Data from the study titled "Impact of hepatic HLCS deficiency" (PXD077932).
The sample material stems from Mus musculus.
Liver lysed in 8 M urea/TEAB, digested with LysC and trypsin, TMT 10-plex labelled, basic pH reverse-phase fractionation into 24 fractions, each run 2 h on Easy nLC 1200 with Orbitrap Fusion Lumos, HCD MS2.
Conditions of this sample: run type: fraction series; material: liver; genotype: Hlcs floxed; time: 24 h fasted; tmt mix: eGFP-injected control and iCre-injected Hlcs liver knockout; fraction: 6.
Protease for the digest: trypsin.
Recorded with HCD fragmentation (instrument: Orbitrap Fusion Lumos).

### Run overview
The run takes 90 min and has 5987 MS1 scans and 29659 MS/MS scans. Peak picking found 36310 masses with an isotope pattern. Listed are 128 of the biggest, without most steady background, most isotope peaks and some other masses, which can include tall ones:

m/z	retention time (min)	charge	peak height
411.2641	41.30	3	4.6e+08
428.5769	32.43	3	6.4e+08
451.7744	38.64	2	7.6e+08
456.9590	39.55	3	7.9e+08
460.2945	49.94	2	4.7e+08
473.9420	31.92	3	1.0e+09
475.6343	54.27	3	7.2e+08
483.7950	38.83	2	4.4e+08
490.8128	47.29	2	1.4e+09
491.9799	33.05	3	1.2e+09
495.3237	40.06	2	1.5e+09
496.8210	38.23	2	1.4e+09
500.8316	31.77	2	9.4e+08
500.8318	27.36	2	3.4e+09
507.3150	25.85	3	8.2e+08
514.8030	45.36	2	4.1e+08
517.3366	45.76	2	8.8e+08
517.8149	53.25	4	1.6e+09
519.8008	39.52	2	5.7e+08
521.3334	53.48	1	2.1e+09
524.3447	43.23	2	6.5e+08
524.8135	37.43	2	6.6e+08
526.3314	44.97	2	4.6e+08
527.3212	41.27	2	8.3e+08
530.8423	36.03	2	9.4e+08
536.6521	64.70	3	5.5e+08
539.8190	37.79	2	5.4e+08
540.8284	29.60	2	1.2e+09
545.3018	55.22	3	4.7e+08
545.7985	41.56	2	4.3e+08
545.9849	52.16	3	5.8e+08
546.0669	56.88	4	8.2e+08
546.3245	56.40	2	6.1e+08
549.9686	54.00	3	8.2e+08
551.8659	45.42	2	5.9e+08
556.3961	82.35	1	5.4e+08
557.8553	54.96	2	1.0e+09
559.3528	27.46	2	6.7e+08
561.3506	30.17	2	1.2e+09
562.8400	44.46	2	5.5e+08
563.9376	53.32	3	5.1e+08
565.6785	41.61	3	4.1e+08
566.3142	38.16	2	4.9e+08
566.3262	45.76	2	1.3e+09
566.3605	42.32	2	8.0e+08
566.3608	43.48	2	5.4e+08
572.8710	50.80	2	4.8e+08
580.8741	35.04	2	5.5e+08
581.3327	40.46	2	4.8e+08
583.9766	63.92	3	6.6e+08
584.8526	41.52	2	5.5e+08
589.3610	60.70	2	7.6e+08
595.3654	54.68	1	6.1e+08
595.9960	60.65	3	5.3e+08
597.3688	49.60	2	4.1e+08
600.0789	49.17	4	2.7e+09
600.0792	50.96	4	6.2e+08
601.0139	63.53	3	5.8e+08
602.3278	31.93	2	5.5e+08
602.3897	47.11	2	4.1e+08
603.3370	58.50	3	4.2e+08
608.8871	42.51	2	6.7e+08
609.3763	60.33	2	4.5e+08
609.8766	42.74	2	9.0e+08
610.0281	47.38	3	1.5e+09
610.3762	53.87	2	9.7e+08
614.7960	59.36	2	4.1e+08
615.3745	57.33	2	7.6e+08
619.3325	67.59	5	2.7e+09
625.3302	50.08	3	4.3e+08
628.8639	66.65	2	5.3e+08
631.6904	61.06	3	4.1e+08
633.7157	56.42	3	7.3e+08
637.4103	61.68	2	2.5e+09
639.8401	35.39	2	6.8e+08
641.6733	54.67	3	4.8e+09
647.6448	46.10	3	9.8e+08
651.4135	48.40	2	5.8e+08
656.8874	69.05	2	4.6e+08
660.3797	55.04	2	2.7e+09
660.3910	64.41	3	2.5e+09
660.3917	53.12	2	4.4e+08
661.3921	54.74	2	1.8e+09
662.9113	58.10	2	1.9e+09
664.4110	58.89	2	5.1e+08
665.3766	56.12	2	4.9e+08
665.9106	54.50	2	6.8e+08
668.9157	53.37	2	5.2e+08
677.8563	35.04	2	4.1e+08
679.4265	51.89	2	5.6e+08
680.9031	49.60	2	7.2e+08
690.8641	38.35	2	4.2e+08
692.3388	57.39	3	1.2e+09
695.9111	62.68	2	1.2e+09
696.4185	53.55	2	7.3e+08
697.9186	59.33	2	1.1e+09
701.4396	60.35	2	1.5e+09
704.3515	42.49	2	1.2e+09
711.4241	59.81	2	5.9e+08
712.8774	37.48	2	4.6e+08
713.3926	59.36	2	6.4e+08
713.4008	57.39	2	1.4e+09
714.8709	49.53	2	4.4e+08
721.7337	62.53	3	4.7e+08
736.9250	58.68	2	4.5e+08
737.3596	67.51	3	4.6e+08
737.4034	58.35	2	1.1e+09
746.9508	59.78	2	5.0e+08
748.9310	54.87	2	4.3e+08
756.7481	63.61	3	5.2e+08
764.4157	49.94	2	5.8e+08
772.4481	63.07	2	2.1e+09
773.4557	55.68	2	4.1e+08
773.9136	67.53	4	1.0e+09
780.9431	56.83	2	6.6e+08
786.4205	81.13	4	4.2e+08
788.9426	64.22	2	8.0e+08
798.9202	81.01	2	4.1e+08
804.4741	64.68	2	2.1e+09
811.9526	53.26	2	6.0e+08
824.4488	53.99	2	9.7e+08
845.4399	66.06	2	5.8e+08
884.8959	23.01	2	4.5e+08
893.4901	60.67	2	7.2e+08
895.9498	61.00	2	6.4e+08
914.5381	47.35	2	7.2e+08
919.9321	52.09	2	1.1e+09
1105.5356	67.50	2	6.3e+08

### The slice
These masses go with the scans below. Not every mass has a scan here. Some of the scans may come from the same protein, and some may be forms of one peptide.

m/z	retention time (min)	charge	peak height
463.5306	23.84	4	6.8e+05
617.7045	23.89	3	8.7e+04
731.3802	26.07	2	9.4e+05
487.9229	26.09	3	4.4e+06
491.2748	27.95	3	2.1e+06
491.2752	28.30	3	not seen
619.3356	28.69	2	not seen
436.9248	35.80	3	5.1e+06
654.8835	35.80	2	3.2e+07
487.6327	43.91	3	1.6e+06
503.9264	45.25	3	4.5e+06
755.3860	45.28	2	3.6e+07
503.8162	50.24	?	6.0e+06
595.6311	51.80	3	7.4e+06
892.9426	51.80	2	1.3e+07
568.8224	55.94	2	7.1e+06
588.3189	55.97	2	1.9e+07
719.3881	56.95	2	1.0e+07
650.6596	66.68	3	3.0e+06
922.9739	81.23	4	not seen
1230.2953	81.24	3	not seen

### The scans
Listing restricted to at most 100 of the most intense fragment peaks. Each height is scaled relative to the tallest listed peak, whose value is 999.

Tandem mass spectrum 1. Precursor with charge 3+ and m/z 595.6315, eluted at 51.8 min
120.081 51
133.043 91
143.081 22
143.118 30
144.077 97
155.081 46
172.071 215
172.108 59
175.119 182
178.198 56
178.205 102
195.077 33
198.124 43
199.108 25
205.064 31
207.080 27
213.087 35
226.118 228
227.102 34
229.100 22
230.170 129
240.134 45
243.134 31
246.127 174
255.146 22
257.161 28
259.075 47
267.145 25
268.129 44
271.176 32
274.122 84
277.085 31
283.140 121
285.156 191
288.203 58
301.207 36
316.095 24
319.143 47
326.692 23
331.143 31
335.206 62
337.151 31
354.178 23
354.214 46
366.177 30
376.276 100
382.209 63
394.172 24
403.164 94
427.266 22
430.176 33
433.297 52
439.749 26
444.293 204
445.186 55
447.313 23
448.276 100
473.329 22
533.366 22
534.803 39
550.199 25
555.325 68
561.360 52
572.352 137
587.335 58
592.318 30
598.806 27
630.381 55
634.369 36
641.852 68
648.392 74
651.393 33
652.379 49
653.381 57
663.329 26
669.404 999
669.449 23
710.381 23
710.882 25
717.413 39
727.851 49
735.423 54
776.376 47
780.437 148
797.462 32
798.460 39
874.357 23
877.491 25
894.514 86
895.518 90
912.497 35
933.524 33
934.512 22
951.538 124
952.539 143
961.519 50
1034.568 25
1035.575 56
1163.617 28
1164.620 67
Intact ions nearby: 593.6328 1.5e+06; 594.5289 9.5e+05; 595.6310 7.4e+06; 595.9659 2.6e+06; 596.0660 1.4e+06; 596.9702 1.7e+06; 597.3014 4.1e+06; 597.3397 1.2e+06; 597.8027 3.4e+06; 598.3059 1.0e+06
Matched peaks:
669.404 → y6
226.118 → int(PQ)
172.071 → b2
444.293 → y4
285.156 → b3
175.119 → y1
246.127 → int(IC(cam)-CO)
780.437 → y7-NH3
952.539 → y9 isotope
572.352 → y5
951.538 → y9
283.140 → int(GPQ)
144.077 → a2
403.164 → int(C(cam)LE)
133.043 → immonium C(cam)
895.518 → y8 isotope
894.514 → y8
274.122 → int(IC(cam))
555.325 → y5-NH3
382.209 → int(PQGV)
335.206 → y6 2+
288.203 → y2
445.186 → b4
652.379 → y6-NH3
259.075 → int(EM(ox)-H2O)
155.081 → int(GP)
268.129 → b3-NH3
198.124 → int(PQ-CO)
430.176 → int(M(ox)GPQ)
797.462 → y7
271.176 → y2-NH3
243.134 → int(LE)
277.085 → int(EM(ox))
331.143 → int(GIC(cam))
205.064 → int(M(ox)G)
1163.617 → y11-CH4SO
257.161 → a3
550.199 → int(C(cam)LEM(ox))
1034.568 → y10-CH4SO
267.145 → b3-H2O
877.491 → y8-NH3
326.692 → y6-NH3 2+
354.178 → int(QPQ)
934.512 → y9-NH3
427.266 → y4-NH3
ID: NGIC(cam)LEM(ox)GPQPQGVLR
Assignment confidence: 0.99

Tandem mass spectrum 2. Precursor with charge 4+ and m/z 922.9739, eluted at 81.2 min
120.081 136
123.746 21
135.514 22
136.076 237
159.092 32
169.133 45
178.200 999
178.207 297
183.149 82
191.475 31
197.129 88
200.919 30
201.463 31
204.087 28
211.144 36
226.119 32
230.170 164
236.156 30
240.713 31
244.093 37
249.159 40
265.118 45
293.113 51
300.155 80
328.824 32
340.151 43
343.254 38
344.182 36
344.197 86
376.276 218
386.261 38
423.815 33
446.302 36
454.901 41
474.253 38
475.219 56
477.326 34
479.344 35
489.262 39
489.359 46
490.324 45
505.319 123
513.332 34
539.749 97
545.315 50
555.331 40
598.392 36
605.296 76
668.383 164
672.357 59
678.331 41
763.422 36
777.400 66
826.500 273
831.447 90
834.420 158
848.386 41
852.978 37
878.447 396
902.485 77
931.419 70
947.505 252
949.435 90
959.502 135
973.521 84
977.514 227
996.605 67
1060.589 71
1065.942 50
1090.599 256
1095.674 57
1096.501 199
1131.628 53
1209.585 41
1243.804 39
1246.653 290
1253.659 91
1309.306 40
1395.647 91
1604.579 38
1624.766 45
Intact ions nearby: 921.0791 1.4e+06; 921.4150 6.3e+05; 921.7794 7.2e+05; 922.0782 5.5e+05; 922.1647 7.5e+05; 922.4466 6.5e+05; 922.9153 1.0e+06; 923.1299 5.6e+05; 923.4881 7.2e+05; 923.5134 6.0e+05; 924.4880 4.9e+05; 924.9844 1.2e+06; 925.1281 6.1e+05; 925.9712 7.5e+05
Matched peaks:
878.447 → b6
1090.599 → b8
136.076 → immonium Y
977.514 → b7
376.276 → y1
668.383 → y3
230.170 → whole tag
120.081 → immonium F
959.502 → b7-H2O
505.319 → y2
1253.659 → b9
831.447 → y4
344.197 → int(PVF)
973.521 → y6
902.485 → y5
490.324 → b2
343.254 → b1
763.422 → b5
ID: (tmt)-LFSGEDVLYEGDSIVYPVFINEAAYYEK(tmt)
Assignment confidence: 0.90

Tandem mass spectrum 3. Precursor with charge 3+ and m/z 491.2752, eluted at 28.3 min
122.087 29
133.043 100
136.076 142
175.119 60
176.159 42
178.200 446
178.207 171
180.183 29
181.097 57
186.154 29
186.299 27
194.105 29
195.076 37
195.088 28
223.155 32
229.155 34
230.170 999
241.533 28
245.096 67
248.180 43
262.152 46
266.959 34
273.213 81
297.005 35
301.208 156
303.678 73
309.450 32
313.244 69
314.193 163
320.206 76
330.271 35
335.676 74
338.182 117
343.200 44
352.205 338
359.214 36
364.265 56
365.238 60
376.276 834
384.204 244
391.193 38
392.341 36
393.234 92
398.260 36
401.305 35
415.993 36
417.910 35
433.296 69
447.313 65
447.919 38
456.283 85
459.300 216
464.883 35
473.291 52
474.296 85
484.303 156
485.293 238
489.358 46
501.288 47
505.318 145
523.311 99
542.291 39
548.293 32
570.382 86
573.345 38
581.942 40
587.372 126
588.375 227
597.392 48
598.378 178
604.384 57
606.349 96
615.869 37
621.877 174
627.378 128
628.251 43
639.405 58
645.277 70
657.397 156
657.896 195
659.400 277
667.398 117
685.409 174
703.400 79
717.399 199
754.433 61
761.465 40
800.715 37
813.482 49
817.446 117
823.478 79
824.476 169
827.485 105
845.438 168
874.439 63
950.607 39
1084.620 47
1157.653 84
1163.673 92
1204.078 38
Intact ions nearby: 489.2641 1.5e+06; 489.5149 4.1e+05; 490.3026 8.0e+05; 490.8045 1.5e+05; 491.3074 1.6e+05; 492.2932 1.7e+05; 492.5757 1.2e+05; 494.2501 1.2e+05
Matched peaks:
230.170 → whole tag
376.276 → y1
485.293 → b3
598.378 → b4
685.409 → b5
845.438 → b6
314.193 → y3 2+
301.208 → b1
627.378 → y3
817.446 → a6
667.398 → b5-H2O
133.043 → immonium C(cam)
570.382 → a4
273.213 → a1
874.439 → y5
473.291 → y2-NH3
398.260 → b2
ID: (tmt)-APSLSC(cam)HNK(tmt)
Assignment confidence: 0.99

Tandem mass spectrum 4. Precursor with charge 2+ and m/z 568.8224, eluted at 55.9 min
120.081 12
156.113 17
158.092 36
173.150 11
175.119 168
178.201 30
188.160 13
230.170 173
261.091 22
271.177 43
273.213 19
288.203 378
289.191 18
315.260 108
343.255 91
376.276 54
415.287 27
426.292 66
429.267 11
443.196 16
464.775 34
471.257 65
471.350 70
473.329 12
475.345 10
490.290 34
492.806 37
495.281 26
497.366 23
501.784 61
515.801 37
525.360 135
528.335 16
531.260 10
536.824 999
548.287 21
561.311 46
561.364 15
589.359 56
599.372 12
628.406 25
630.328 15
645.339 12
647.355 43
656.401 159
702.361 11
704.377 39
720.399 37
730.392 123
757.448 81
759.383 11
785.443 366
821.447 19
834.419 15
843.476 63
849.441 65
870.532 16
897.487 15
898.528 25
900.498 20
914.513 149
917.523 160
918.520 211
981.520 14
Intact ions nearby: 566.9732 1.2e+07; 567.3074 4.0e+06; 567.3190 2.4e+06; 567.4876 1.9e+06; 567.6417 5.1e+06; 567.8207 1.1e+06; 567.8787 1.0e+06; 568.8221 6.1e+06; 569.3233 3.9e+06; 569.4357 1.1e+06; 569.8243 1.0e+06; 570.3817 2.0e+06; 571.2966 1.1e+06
Matched peaks:
536.824 → prec-CH4SO 2+
288.203 → y2
785.443 → b5-CH4SO
230.170 → whole tag
175.119 → y1
656.401 → b4-CH4SO
525.360 → b3-CH4SO
730.392 → y6-CH4SO
315.260 → a1
343.255 → b1
426.292 → b2-CH4SO
849.441 → b5
589.359 → b3
647.355 → y5
271.177 → y2-NH3
720.399 → b4
158.092 → y1-NH3
490.290 → b2
898.528 → b6-CH4SO
548.287 → y4
821.447 → a5
630.328 → y5-NH3
561.364 → a3
531.260 → y4-NH3
ID: (tmt)-LM(ox)VMEIR
Assignment confidence: 0.99

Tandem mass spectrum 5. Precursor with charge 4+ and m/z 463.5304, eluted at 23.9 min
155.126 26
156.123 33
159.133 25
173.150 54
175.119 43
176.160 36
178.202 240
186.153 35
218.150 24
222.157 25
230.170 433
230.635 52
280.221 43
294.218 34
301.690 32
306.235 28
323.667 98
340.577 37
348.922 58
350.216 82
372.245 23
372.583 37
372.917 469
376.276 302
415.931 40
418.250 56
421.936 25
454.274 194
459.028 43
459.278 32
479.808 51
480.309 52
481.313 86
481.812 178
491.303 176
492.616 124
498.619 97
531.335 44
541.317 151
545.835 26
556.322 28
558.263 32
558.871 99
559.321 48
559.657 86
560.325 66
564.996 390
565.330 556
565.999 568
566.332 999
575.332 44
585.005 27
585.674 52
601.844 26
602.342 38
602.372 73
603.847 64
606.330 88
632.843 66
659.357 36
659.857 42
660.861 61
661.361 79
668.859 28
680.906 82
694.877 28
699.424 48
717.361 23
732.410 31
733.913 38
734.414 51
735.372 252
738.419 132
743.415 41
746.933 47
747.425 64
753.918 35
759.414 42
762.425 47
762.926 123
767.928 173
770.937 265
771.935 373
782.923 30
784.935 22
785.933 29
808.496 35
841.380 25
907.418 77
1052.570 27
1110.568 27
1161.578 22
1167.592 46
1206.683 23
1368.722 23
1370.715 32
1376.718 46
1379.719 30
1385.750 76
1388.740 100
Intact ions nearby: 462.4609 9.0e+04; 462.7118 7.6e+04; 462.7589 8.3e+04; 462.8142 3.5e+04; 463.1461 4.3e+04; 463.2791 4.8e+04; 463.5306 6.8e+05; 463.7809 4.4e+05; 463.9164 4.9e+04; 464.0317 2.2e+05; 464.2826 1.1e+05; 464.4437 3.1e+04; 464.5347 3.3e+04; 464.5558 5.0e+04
Matched peaks:
372.917 → b4 3+
230.170 → whole tag
376.276 → y1
735.372 → y4
454.274 → b6 3+
491.303 → y2
738.419 → b7 2+
492.616 → b7 3+
558.871 → b4 2+
606.330 → y3
680.906 → b6 2+
907.418 → y6
632.843 → y7 2+
459.028 → prec-H2O 4+
415.931 → b5 3+
659.357 → int(K(tmt)GDE)
294.218 → b1 2+
459.278 → prec-NH3 4+
717.361 → y4-H2O
ID: (tmt)-K(tmt)K(tmt)GDEDDK(tmt)
Assignment confidence: 0.98

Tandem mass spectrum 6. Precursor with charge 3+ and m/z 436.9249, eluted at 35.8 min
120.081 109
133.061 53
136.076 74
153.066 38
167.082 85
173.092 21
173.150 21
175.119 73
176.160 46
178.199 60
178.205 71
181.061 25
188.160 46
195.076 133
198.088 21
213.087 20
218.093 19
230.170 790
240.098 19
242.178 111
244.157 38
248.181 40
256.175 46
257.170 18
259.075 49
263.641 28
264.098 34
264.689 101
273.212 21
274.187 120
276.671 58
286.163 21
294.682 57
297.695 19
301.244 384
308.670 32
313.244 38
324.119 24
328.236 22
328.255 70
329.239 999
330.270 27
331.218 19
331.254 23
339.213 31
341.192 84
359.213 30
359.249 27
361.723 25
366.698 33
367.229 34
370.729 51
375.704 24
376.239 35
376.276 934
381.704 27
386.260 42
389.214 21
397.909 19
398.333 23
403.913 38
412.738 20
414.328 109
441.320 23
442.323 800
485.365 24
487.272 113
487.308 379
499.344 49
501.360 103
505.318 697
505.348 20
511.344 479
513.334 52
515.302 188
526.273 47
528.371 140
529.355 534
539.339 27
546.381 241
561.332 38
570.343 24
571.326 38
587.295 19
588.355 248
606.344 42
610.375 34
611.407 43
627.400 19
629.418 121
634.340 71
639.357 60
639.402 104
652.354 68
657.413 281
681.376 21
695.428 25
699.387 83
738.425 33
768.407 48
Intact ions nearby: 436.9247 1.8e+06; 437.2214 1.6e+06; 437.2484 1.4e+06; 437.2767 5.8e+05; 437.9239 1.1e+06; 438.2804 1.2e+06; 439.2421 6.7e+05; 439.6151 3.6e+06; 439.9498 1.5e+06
Matched peaks:
329.239 → b1
376.276 → y1
442.323 → b2
230.170 → whole tag
505.318 → y2
529.355 → b3
511.344 → b3-H2O
301.244 → a1
487.308 → y2-H2O
657.413 → b4
588.355 → y3-CH4SO
629.418 → a4
414.328 → a2
639.402 → b4-H2O
501.360 → a3
634.340 → y3-H2O
652.354 → y3
244.157 → y2-H2O 2+
381.704 → y4-H2O 2+
359.249 → y1-NH3
ID: (tmt)-VLSQM(ox)EK(tmt)
Assignment confidence: 0.98

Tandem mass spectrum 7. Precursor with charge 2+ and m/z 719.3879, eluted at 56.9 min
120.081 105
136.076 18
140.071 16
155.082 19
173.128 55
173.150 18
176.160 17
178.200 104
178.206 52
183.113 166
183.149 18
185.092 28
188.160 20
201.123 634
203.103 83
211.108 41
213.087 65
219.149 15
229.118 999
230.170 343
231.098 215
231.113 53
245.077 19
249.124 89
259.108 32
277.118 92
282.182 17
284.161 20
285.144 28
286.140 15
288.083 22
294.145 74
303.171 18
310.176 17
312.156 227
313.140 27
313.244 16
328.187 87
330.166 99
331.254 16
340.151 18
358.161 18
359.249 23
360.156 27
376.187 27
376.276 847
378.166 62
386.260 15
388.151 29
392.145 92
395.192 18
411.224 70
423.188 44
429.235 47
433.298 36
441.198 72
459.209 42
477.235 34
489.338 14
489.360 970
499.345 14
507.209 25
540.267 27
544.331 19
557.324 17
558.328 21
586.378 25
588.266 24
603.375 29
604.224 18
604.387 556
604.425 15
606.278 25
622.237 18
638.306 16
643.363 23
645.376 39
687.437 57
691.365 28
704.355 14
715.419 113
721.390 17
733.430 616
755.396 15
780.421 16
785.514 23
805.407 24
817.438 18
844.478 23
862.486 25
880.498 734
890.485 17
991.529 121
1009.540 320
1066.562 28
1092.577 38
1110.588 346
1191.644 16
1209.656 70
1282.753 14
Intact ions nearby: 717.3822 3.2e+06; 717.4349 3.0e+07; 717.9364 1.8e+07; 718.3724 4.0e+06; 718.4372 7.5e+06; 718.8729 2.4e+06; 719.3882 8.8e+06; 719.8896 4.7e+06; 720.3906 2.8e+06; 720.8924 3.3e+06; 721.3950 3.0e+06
Matched peaks:
229.118 → b2
489.360 → y2
376.276 → y1
880.498 → y5
201.123 → a2
733.430 → y4
604.387 → y3
1110.588 → y7
230.170 → whole tag
1009.540 → y6
312.156 → int(EVT-H2O)
231.098 → int(TE)
991.529 → y6-H2O
715.419 → y4-H2O
120.081 → immonium F
330.166 → int(EVT)
277.118 → int(EF)
392.145 → int(FED)
249.124 → int(EF-CO)
328.187 → b3
203.103 → int(TE-CO)
411.224 → b4-H2O
1209.656 → y8
213.087 → int(TE-H2O)
378.166 → int(TEF)
429.235 → b4
459.209 → int(EVTE)
211.108 → b2-H2O
1092.577 → y7-H2O
477.235 → int(VTEF)
259.108 → int(EF-H2O)
360.156 → int(TEF-H2O)
540.267 → b5-H2O
586.378 → y3-H2O
862.486 → y5-H2O
507.209 → int(TEFE)
359.249 → y1-NH3
245.077 → int(ED)
340.151 → int(EDI-H2O)
358.161 → int(EDI)
310.176 → b3-H2O
1191.644 → y8-H2O
ID: VEVTEFEDIK(tmt)
Assignment confidence: 0.99

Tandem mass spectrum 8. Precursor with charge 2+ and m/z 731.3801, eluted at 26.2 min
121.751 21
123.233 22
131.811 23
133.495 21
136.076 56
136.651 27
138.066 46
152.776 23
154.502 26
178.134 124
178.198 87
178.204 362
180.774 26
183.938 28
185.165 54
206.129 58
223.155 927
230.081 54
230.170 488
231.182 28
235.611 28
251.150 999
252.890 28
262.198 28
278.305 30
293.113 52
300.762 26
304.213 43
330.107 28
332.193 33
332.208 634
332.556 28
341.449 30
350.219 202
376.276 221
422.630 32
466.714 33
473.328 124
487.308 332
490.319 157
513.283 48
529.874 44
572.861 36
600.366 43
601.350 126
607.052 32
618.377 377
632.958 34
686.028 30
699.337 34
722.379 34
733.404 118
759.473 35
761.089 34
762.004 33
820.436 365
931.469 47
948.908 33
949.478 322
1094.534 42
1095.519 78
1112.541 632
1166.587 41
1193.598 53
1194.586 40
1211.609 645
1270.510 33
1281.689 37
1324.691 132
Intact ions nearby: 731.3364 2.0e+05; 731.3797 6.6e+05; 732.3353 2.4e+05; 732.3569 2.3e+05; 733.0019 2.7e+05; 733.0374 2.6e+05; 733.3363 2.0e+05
Matched peaks:
251.150 → b2
223.155 → a2
1211.609 → y8
332.208 → b3-H2O
1112.541 → y7
230.170 → whole tag
618.377 → y3
820.436 → y5
949.478 → y6
376.276 → y1
350.219 → b3
490.319 → y2
1324.691 → y9
601.350 → y3-NH3
733.404 → y4
1095.519 → y7-NH3
136.076 → immonium Y
1193.598 → y8-H2O
293.113 → int(YE)
513.283 → b4
931.469 → y6-H2O
600.366 → y3-H2O
1094.534 → y7-H2O
1194.586 → y8-NH3
722.379 → prec-H2O 2+
ID: HLVYESDQNK(tmt)
Assignment confidence: 0.99

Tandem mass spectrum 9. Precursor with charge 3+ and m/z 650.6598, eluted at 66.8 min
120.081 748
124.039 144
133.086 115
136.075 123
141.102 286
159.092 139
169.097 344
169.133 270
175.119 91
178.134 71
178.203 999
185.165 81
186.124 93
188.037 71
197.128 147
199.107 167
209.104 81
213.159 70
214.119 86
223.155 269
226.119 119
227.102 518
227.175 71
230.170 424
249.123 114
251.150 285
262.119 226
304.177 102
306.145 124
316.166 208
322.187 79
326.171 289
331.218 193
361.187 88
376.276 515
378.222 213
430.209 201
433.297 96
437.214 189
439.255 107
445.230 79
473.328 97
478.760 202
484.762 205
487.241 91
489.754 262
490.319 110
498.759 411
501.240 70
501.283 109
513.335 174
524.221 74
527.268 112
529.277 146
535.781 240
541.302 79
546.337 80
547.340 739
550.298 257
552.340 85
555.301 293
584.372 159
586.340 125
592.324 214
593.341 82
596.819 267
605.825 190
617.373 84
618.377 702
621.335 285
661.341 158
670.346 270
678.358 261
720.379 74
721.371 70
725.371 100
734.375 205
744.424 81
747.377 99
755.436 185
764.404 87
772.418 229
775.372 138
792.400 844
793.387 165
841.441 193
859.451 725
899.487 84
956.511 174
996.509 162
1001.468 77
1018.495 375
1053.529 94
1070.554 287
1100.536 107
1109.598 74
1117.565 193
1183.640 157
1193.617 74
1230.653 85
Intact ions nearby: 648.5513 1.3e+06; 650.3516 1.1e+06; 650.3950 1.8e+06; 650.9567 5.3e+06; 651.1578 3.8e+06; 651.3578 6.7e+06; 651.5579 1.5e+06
Matched peaks:
120.081 → immonium F
859.451 → b6
230.170 → whole tag
498.759 → b7 2+
555.301 → b8 2+
670.346 → b10 2+
596.819 → b9-H2O 2+
489.754 → b7-H2O 2+
772.418 → b5
734.375 → b11 2+
331.218 → b1
841.441 → b6-H2O
605.825 → b9 2+
996.509 → b7
661.341 → b10-H2O 2+
159.092 → immonium W
586.340 → b4
306.145 → y3-CH4SO
249.123 → y2-CH4SO
725.371 → b11-H2O 2+
744.424 → a5
1109.598 → b8
ID: (tmt)-TPGTWSHITEQIGM(ox)F
Assignment confidence: 0.99

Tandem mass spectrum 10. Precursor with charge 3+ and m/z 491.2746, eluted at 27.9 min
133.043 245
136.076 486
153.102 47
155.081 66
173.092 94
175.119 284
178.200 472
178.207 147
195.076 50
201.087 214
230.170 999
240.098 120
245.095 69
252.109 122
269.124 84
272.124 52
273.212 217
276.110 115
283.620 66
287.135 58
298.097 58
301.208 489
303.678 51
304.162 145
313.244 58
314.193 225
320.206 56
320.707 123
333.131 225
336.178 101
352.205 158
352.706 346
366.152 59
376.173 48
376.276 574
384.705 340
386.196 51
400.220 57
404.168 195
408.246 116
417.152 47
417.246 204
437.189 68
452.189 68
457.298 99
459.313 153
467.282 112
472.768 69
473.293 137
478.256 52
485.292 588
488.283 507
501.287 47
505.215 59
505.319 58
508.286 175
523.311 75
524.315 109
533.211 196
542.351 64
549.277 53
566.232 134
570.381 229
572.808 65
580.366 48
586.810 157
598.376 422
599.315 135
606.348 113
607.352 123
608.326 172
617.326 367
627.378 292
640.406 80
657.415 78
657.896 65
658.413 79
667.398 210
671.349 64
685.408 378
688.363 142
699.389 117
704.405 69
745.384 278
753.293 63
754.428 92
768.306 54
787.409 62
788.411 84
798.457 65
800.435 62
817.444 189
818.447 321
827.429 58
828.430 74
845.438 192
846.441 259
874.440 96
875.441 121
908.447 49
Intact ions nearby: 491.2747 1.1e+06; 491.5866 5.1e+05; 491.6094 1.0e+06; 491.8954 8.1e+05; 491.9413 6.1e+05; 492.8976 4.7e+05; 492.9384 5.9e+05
The same precursor as scan 3 and at about the same time. Recurring here: that scan's b3, b4, b5, b6, y1, y3, y3 2+ and y5.
Matched peaks:
230.170 → whole tag
485.292 → b3
376.276 → y1
301.208 → b1
598.376 → b4
685.408 → b5
627.378 → y3
133.043 → immonium C(cam)
570.381 → a4
314.193 → y3 2+
273.212 → a1
667.398 → b5-H2O
845.438 → b6
817.444 → a6
473.293 → y2-NH3
467.282 → b3-H2O
457.298 → a3
874.440 → y5
657.415 → a5
787.409 → y4
827.429 → b6-H2O
580.366 → b4-H2O
ID: (tmt)-APSLSC(cam)HNK(tmt)
Assignment confidence: 0.99

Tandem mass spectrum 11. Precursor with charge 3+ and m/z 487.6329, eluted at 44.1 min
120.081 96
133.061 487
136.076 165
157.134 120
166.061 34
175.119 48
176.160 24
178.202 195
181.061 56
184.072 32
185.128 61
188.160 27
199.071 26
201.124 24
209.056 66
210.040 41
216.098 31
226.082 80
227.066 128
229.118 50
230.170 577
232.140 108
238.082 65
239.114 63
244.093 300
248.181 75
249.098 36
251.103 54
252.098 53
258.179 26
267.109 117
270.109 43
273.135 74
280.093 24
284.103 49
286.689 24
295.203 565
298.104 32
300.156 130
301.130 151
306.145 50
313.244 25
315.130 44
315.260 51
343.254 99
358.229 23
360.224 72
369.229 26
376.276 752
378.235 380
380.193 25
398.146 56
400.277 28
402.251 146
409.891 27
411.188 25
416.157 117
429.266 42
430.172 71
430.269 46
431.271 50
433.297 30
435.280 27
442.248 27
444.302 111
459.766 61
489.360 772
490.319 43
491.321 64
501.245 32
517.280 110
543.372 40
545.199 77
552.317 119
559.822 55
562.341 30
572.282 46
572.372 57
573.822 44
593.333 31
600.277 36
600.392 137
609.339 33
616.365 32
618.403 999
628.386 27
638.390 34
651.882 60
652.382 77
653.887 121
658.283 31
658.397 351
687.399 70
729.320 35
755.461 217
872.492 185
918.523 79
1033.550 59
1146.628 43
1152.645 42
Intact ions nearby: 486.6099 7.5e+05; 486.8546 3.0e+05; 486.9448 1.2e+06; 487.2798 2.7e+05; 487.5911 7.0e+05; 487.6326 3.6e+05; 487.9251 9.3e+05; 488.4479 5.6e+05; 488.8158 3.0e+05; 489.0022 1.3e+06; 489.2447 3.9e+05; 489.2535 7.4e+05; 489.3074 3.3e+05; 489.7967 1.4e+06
Matched peaks:
376.276 → y1
230.170 → whole tag
295.203 → y3 2+
658.397 → b4
872.492 → b6
402.251 → y5 2+
444.302 → b2
343.254 → b1
918.523 → y6
687.399 → y4-NH3
459.766 → y6 2+
572.372 → y3-NH3
559.822 → y8 2+
315.260 → a1
543.372 → b3
258.179 → y2-NH3 2+
286.689 → y3-NH3 2+
ID: (tmt)-LTVDVDGRK(tmt)
Assignment confidence: 0.99

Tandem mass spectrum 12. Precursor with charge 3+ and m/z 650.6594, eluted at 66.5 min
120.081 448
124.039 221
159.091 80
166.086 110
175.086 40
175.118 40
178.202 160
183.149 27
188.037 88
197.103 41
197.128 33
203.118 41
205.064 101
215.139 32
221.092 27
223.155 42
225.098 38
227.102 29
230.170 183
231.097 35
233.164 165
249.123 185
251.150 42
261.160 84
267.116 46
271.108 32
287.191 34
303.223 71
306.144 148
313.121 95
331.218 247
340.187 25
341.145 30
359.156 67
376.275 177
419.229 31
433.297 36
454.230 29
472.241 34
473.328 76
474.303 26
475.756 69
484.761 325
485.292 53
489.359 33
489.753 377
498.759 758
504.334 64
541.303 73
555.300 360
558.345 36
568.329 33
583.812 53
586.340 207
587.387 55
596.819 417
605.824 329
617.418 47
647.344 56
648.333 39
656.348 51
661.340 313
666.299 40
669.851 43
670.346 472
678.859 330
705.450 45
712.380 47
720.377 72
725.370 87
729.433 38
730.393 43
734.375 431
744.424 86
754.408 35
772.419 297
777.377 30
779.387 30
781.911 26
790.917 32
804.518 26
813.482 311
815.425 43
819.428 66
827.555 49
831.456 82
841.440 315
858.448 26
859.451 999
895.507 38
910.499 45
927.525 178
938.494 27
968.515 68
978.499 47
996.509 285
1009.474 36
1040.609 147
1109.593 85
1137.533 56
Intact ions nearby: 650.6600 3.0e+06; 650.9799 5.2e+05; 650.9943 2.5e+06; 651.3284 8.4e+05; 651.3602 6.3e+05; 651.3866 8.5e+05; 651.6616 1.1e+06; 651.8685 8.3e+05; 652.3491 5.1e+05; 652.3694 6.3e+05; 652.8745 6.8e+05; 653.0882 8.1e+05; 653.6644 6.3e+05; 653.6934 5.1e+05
Same precursor as scan 9 and at about the same time. The peaks in common include scan 9's b6, b7, b7 2+, b8, b8 2+, b9 2+, b10 2+ and b11 2+.
Matched peaks:
859.451 → b6
498.759 → b7 2+
670.346 → b10 2+
120.081 → immonium F
734.375 → b11 2+
596.819 → b9-H2O 2+
489.753 → b7-H2O 2+
555.300 → b8 2+
605.824 → b9 2+
841.440 → b6-H2O
661.340 → b10-H2O 2+
772.419 → b5
996.509 → b7
331.218 → b1
586.340 → b4
249.123 → y2-CH4SO
230.170 → whole tag
306.144 → y3-CH4SO
166.086 → y1
205.064 → int(GM(ox))
313.121 → y2
725.370 → b11-H2O 2+
744.424 → a5
1109.593 → b8
831.456 → a6
159.091 → immonium W
303.223 → a1
968.515 → a7
359.156 → int(TEQ)
819.428 → b13 2+
485.292 → b3
978.499 → b7-H2O
223.155 → int(HI-CO)
251.150 → int(HI)
197.103 → int(SH-CO)
666.299 → int(PGTWSH)
225.098 → int(SH)
558.345 → a4
754.408 → b5-H2O
231.097 → int(TE)
472.241 → int(ITEQ)
568.329 → b4-H2O
197.128 → int(IT-H2O)
790.917 → b12 2+
215.139 → int(IT)
419.229 → y4-CH4SO
341.145 → int(TEQ-H2O)
777.377 → y7-CH4SO
781.911 → b12-H2O 2+
ID: (tmt)-TPGTWSHITEQIGM(ox)F
Assignment confidence: 0.99

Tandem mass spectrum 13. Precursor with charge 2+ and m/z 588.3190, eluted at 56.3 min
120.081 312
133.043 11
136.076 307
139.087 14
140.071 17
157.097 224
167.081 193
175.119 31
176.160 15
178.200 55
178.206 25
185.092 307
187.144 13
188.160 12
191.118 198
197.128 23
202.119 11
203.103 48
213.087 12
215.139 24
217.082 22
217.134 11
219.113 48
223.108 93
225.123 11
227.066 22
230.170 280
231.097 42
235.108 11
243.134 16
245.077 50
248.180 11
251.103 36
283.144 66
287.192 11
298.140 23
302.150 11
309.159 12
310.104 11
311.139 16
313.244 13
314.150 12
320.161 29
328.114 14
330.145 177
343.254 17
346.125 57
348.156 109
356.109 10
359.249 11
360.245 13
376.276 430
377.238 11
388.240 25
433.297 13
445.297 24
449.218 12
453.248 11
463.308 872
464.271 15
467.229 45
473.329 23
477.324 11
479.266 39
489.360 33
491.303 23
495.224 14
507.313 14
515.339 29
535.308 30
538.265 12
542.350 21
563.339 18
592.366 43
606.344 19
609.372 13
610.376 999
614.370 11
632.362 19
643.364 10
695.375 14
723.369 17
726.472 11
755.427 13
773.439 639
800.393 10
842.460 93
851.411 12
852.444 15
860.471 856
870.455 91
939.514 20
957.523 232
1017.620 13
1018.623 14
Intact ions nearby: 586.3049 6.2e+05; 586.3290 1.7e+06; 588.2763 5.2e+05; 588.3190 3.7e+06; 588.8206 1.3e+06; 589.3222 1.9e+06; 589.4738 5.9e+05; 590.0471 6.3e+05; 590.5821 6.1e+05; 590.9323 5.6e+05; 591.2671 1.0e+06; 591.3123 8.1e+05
Matched peaks:
610.376 → y3
463.308 → y2
860.471 → y5
773.439 → y4
376.276 → y1
120.081 → immonium F
185.092 → int(PS)
136.076 → immonium Y
230.170 → whole tag
957.523 → y6
157.097 → int(PS-CO)
191.118 → a2
167.081 → int(PS-H2O)
330.145 → int(PSY-H2O)
348.156 → int(PSY)
223.108 → int(SY-CO)
842.460 → y5-H2O
283.144 → int(YF-CO)
219.113 → b2
592.366 → y3-H2O
479.266 → y6 2+
251.103 → int(SY)
445.297 → y2-H2O
939.514 → y6-H2O
311.139 → int(YF)
495.224 → int(FPSY)
755.427 → y4-H2O
359.249 → y1-NH3
235.108 → int(FS)
ID: AFPSYFSK(tmt)
Assignment confidence: 0.99

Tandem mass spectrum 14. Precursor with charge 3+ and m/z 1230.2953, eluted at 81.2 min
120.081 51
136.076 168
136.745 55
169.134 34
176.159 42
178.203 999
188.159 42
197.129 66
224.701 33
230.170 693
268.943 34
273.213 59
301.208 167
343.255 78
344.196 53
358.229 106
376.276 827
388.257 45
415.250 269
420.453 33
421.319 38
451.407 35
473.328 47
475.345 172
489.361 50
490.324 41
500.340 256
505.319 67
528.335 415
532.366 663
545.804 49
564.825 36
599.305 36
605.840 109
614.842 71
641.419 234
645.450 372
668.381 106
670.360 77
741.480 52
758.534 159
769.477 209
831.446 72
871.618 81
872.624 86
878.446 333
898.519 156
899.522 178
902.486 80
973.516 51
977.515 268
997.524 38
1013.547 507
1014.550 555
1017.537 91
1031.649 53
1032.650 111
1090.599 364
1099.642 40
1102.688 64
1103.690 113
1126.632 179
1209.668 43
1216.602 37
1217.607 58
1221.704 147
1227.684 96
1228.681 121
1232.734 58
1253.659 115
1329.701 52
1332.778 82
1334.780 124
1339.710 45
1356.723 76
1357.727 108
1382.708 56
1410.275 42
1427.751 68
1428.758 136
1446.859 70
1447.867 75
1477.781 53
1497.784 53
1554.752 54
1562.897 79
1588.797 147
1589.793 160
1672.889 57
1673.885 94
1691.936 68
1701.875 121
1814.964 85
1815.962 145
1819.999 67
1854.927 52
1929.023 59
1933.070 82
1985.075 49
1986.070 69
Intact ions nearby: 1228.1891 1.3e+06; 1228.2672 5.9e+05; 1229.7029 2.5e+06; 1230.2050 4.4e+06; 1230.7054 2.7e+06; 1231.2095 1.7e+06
Same neutral mass as scan 2, at another charge and at about the same time. Shared peaks include scan 2's b8, b9, y1, y2, y3, y4, y5 and y6.
Matched peaks:
376.276 → y1
230.170 → whole tag
1090.599 → b8
878.446 → b6
977.515 → b7
136.076 → immonium Y
1253.659 → b9
668.381 → y3
1673.885 → y12 isotope
902.486 → y5
343.255 → b1
831.446 → y4
505.319 → y2
1672.889 → y12
1382.708 → b10
1554.752 → b12
344.196 → int(PVF)
1329.701 → y9
973.516 → y6
120.081 → immonium F
490.324 → b2
1216.602 → y8
ID: (tmt)-LFSGEDVLYEGDSIVYPVFINEAAYYEK(tmt)
Assignment confidence: 0.98

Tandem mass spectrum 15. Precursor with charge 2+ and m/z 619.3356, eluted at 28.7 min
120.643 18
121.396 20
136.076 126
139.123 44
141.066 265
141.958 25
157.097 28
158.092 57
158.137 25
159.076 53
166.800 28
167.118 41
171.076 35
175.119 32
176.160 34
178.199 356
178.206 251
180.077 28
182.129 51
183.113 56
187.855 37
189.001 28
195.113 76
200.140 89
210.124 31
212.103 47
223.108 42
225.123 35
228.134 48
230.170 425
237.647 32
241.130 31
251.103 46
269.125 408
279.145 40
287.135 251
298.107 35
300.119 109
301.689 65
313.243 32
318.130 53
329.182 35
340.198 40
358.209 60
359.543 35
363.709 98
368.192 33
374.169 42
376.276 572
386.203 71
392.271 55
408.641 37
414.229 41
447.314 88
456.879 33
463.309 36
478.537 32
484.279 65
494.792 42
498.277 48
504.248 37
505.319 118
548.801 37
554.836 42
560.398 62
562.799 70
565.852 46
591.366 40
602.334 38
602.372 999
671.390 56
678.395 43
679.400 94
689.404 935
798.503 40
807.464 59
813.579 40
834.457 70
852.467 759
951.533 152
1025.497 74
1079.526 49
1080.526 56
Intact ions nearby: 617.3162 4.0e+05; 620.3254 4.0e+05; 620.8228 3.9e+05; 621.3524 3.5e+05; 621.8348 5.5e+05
Matched peaks:
602.372 → y3
689.404 → y4
852.467 → y5
376.276 → y1
230.170 → whole tag
269.125 → b3-H2O
141.066 → b2-H2O
287.135 → b3
951.533 → y6
136.076 → immonium Y
505.319 → y2
200.140 → int(QV-CO)
386.203 → b4
834.457 → y5-H2O
358.209 → a4
671.390 → y4-H2O
159.076 → b2
228.134 → int(QV)
251.103 → int(YS)
223.108 → int(YS-CO)
329.182 → int(TQV)
368.192 → b4-H2O
ID: GTQVYSPEK(tmt)
Assignment confidence: 0.99

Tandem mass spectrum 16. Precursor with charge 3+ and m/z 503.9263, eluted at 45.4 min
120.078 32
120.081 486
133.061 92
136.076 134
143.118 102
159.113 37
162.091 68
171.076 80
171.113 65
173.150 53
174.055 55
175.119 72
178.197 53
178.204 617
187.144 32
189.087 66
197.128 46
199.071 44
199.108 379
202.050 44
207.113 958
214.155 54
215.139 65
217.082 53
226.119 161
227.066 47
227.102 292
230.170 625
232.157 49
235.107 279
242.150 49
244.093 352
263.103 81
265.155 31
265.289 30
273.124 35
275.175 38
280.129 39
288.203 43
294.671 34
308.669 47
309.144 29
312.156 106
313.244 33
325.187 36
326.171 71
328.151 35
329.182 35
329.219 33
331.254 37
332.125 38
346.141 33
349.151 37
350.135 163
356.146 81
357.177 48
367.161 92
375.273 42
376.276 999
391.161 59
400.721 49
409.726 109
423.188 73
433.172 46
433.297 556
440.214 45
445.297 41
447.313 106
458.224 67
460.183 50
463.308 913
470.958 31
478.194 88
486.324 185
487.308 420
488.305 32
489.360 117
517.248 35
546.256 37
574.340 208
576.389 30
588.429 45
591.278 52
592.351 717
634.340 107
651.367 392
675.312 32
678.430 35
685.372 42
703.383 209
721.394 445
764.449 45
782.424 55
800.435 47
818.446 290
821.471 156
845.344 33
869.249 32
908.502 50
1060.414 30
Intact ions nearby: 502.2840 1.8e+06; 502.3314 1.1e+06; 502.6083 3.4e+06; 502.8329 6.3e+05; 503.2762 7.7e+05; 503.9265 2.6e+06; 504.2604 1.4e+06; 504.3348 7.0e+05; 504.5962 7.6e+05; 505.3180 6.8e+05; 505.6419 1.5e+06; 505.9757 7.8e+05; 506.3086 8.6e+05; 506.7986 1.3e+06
Matched peaks:
376.276 → y1
207.113 → a2
463.308 → y2
592.351 → y3
230.170 → whole tag
120.081 → immonium F
721.394 → y4
199.108 → int(TP)
244.093 → int(DQ)
227.102 → int(PE)
818.446 → y5
235.107 → b2
703.383 → y4-H2O
574.340 → y3-H2O
350.135 → b3
409.726 → y5 2+
478.194 → b4
356.146 → int(PEE)
263.103 → int(FD)
458.224 → int(DQLT)
189.087 → int(ES-CO)
171.113 → int(TP-CO)
215.139 → int(LT)
391.161 → int(FDQ)
214.155 → int(QL-CO)
217.082 → int(ES)
591.278 → b5
460.183 → b4-H2O
232.157 → y2 2+
242.150 → int(QL)
400.721 → y5-H2O 2+
357.177 → int(DQL)
800.435 → y5-H2O
197.128 → int(LT-H2O)
199.071 → int(ES-H2O)
445.297 → y2-H2O
332.125 → b3-H2O
328.151 → int(TPE)
187.144 → int(LT-CO)
ID: SFDQLTPEESK(tmt)
Assignment confidence: 0.99

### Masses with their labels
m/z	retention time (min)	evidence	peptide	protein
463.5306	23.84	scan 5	(tmt)-K(tmt)K(tmt)GDEDDK(tmt)	Psme1
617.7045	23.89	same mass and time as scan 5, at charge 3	(tmt)-K(tmt)K(tmt)GDEDDK(tmt)	Psme1
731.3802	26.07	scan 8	HLVYESDQNK(tmt)	Calu
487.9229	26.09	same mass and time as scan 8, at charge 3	HLVYESDQNK(tmt)	Calu
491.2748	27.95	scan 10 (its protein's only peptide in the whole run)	(tmt)-APSLSC(cam)HNK(tmt)	Trmt10c (rests on one peptide)
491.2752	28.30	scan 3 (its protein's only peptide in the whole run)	(tmt)-APSLSC(cam)HNK(tmt)	Trmt10c (rests on one peptide)
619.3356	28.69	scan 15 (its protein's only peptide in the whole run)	GTQVYSPEK(tmt)	Snrnp200 (rests on one peptide)
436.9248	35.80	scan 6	(tmt)-VLSQM(ox)EK(tmt)	Got1
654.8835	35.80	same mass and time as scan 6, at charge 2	(tmt)-VLSQM(ox)EK(tmt)	Got1
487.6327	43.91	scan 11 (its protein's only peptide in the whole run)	(tmt)-LTVDVDGRK(tmt)	Nsun2 (rests on one peptide)
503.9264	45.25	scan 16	SFDQLTPEESK(tmt)	Calu
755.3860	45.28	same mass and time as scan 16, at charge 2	SFDQLTPEESK(tmt)	Calu
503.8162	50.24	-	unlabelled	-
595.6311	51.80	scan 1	NGIC(cam)LEM(ox)GPQPQGVLR	Acy3
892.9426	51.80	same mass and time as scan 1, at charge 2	NGIC(cam)LEM(ox)GPQPQGVLR	Acy3
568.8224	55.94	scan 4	(tmt)-LM(ox)VMEIR	Psme1
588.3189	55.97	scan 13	AFPSYFSK(tmt)	Uqcrq
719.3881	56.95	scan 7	VEVTEFEDIK(tmt)	Set
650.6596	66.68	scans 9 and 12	(tmt)-TPGTWSHITEQIGM(ox)F	Got1
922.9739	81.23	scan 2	(tmt)-LFSGEDVLYEGDSIVYPVFINEAAYYEK(tmt)	Acy3
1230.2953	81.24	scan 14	(tmt)-LFSGEDVLYEGDSIVYPVFINEAAYYEK(tmt)	Acy3

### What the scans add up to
- Scans 1, 2 and 14: 2 peptides of N-acyl-aromatic-L-amino acid amidohydrolase (carboxylate-forming) (Acy3, Q91XE4). These scans cover residues 172-187 and 263-290 of its 318 residues.
- Scans 4 and 5: 2 peptides of Proteasome activator complex subunit 1 (Psme1, P97371). These scans cover residues 90-97 and 214-220 of its 249 residues.
- Scans 6, 9 and 12: 2 peptides of Aspartate aminotransferase, cytoplasmic (Got1, P05201). These scans cover residues 284-290 and 347-361 of its 413 residues.
- Scans 8 and 16: 2 peptides of Calumenin (Calu, O35887). These scans cover residues 60-70 and 272-281 of its 315 residues.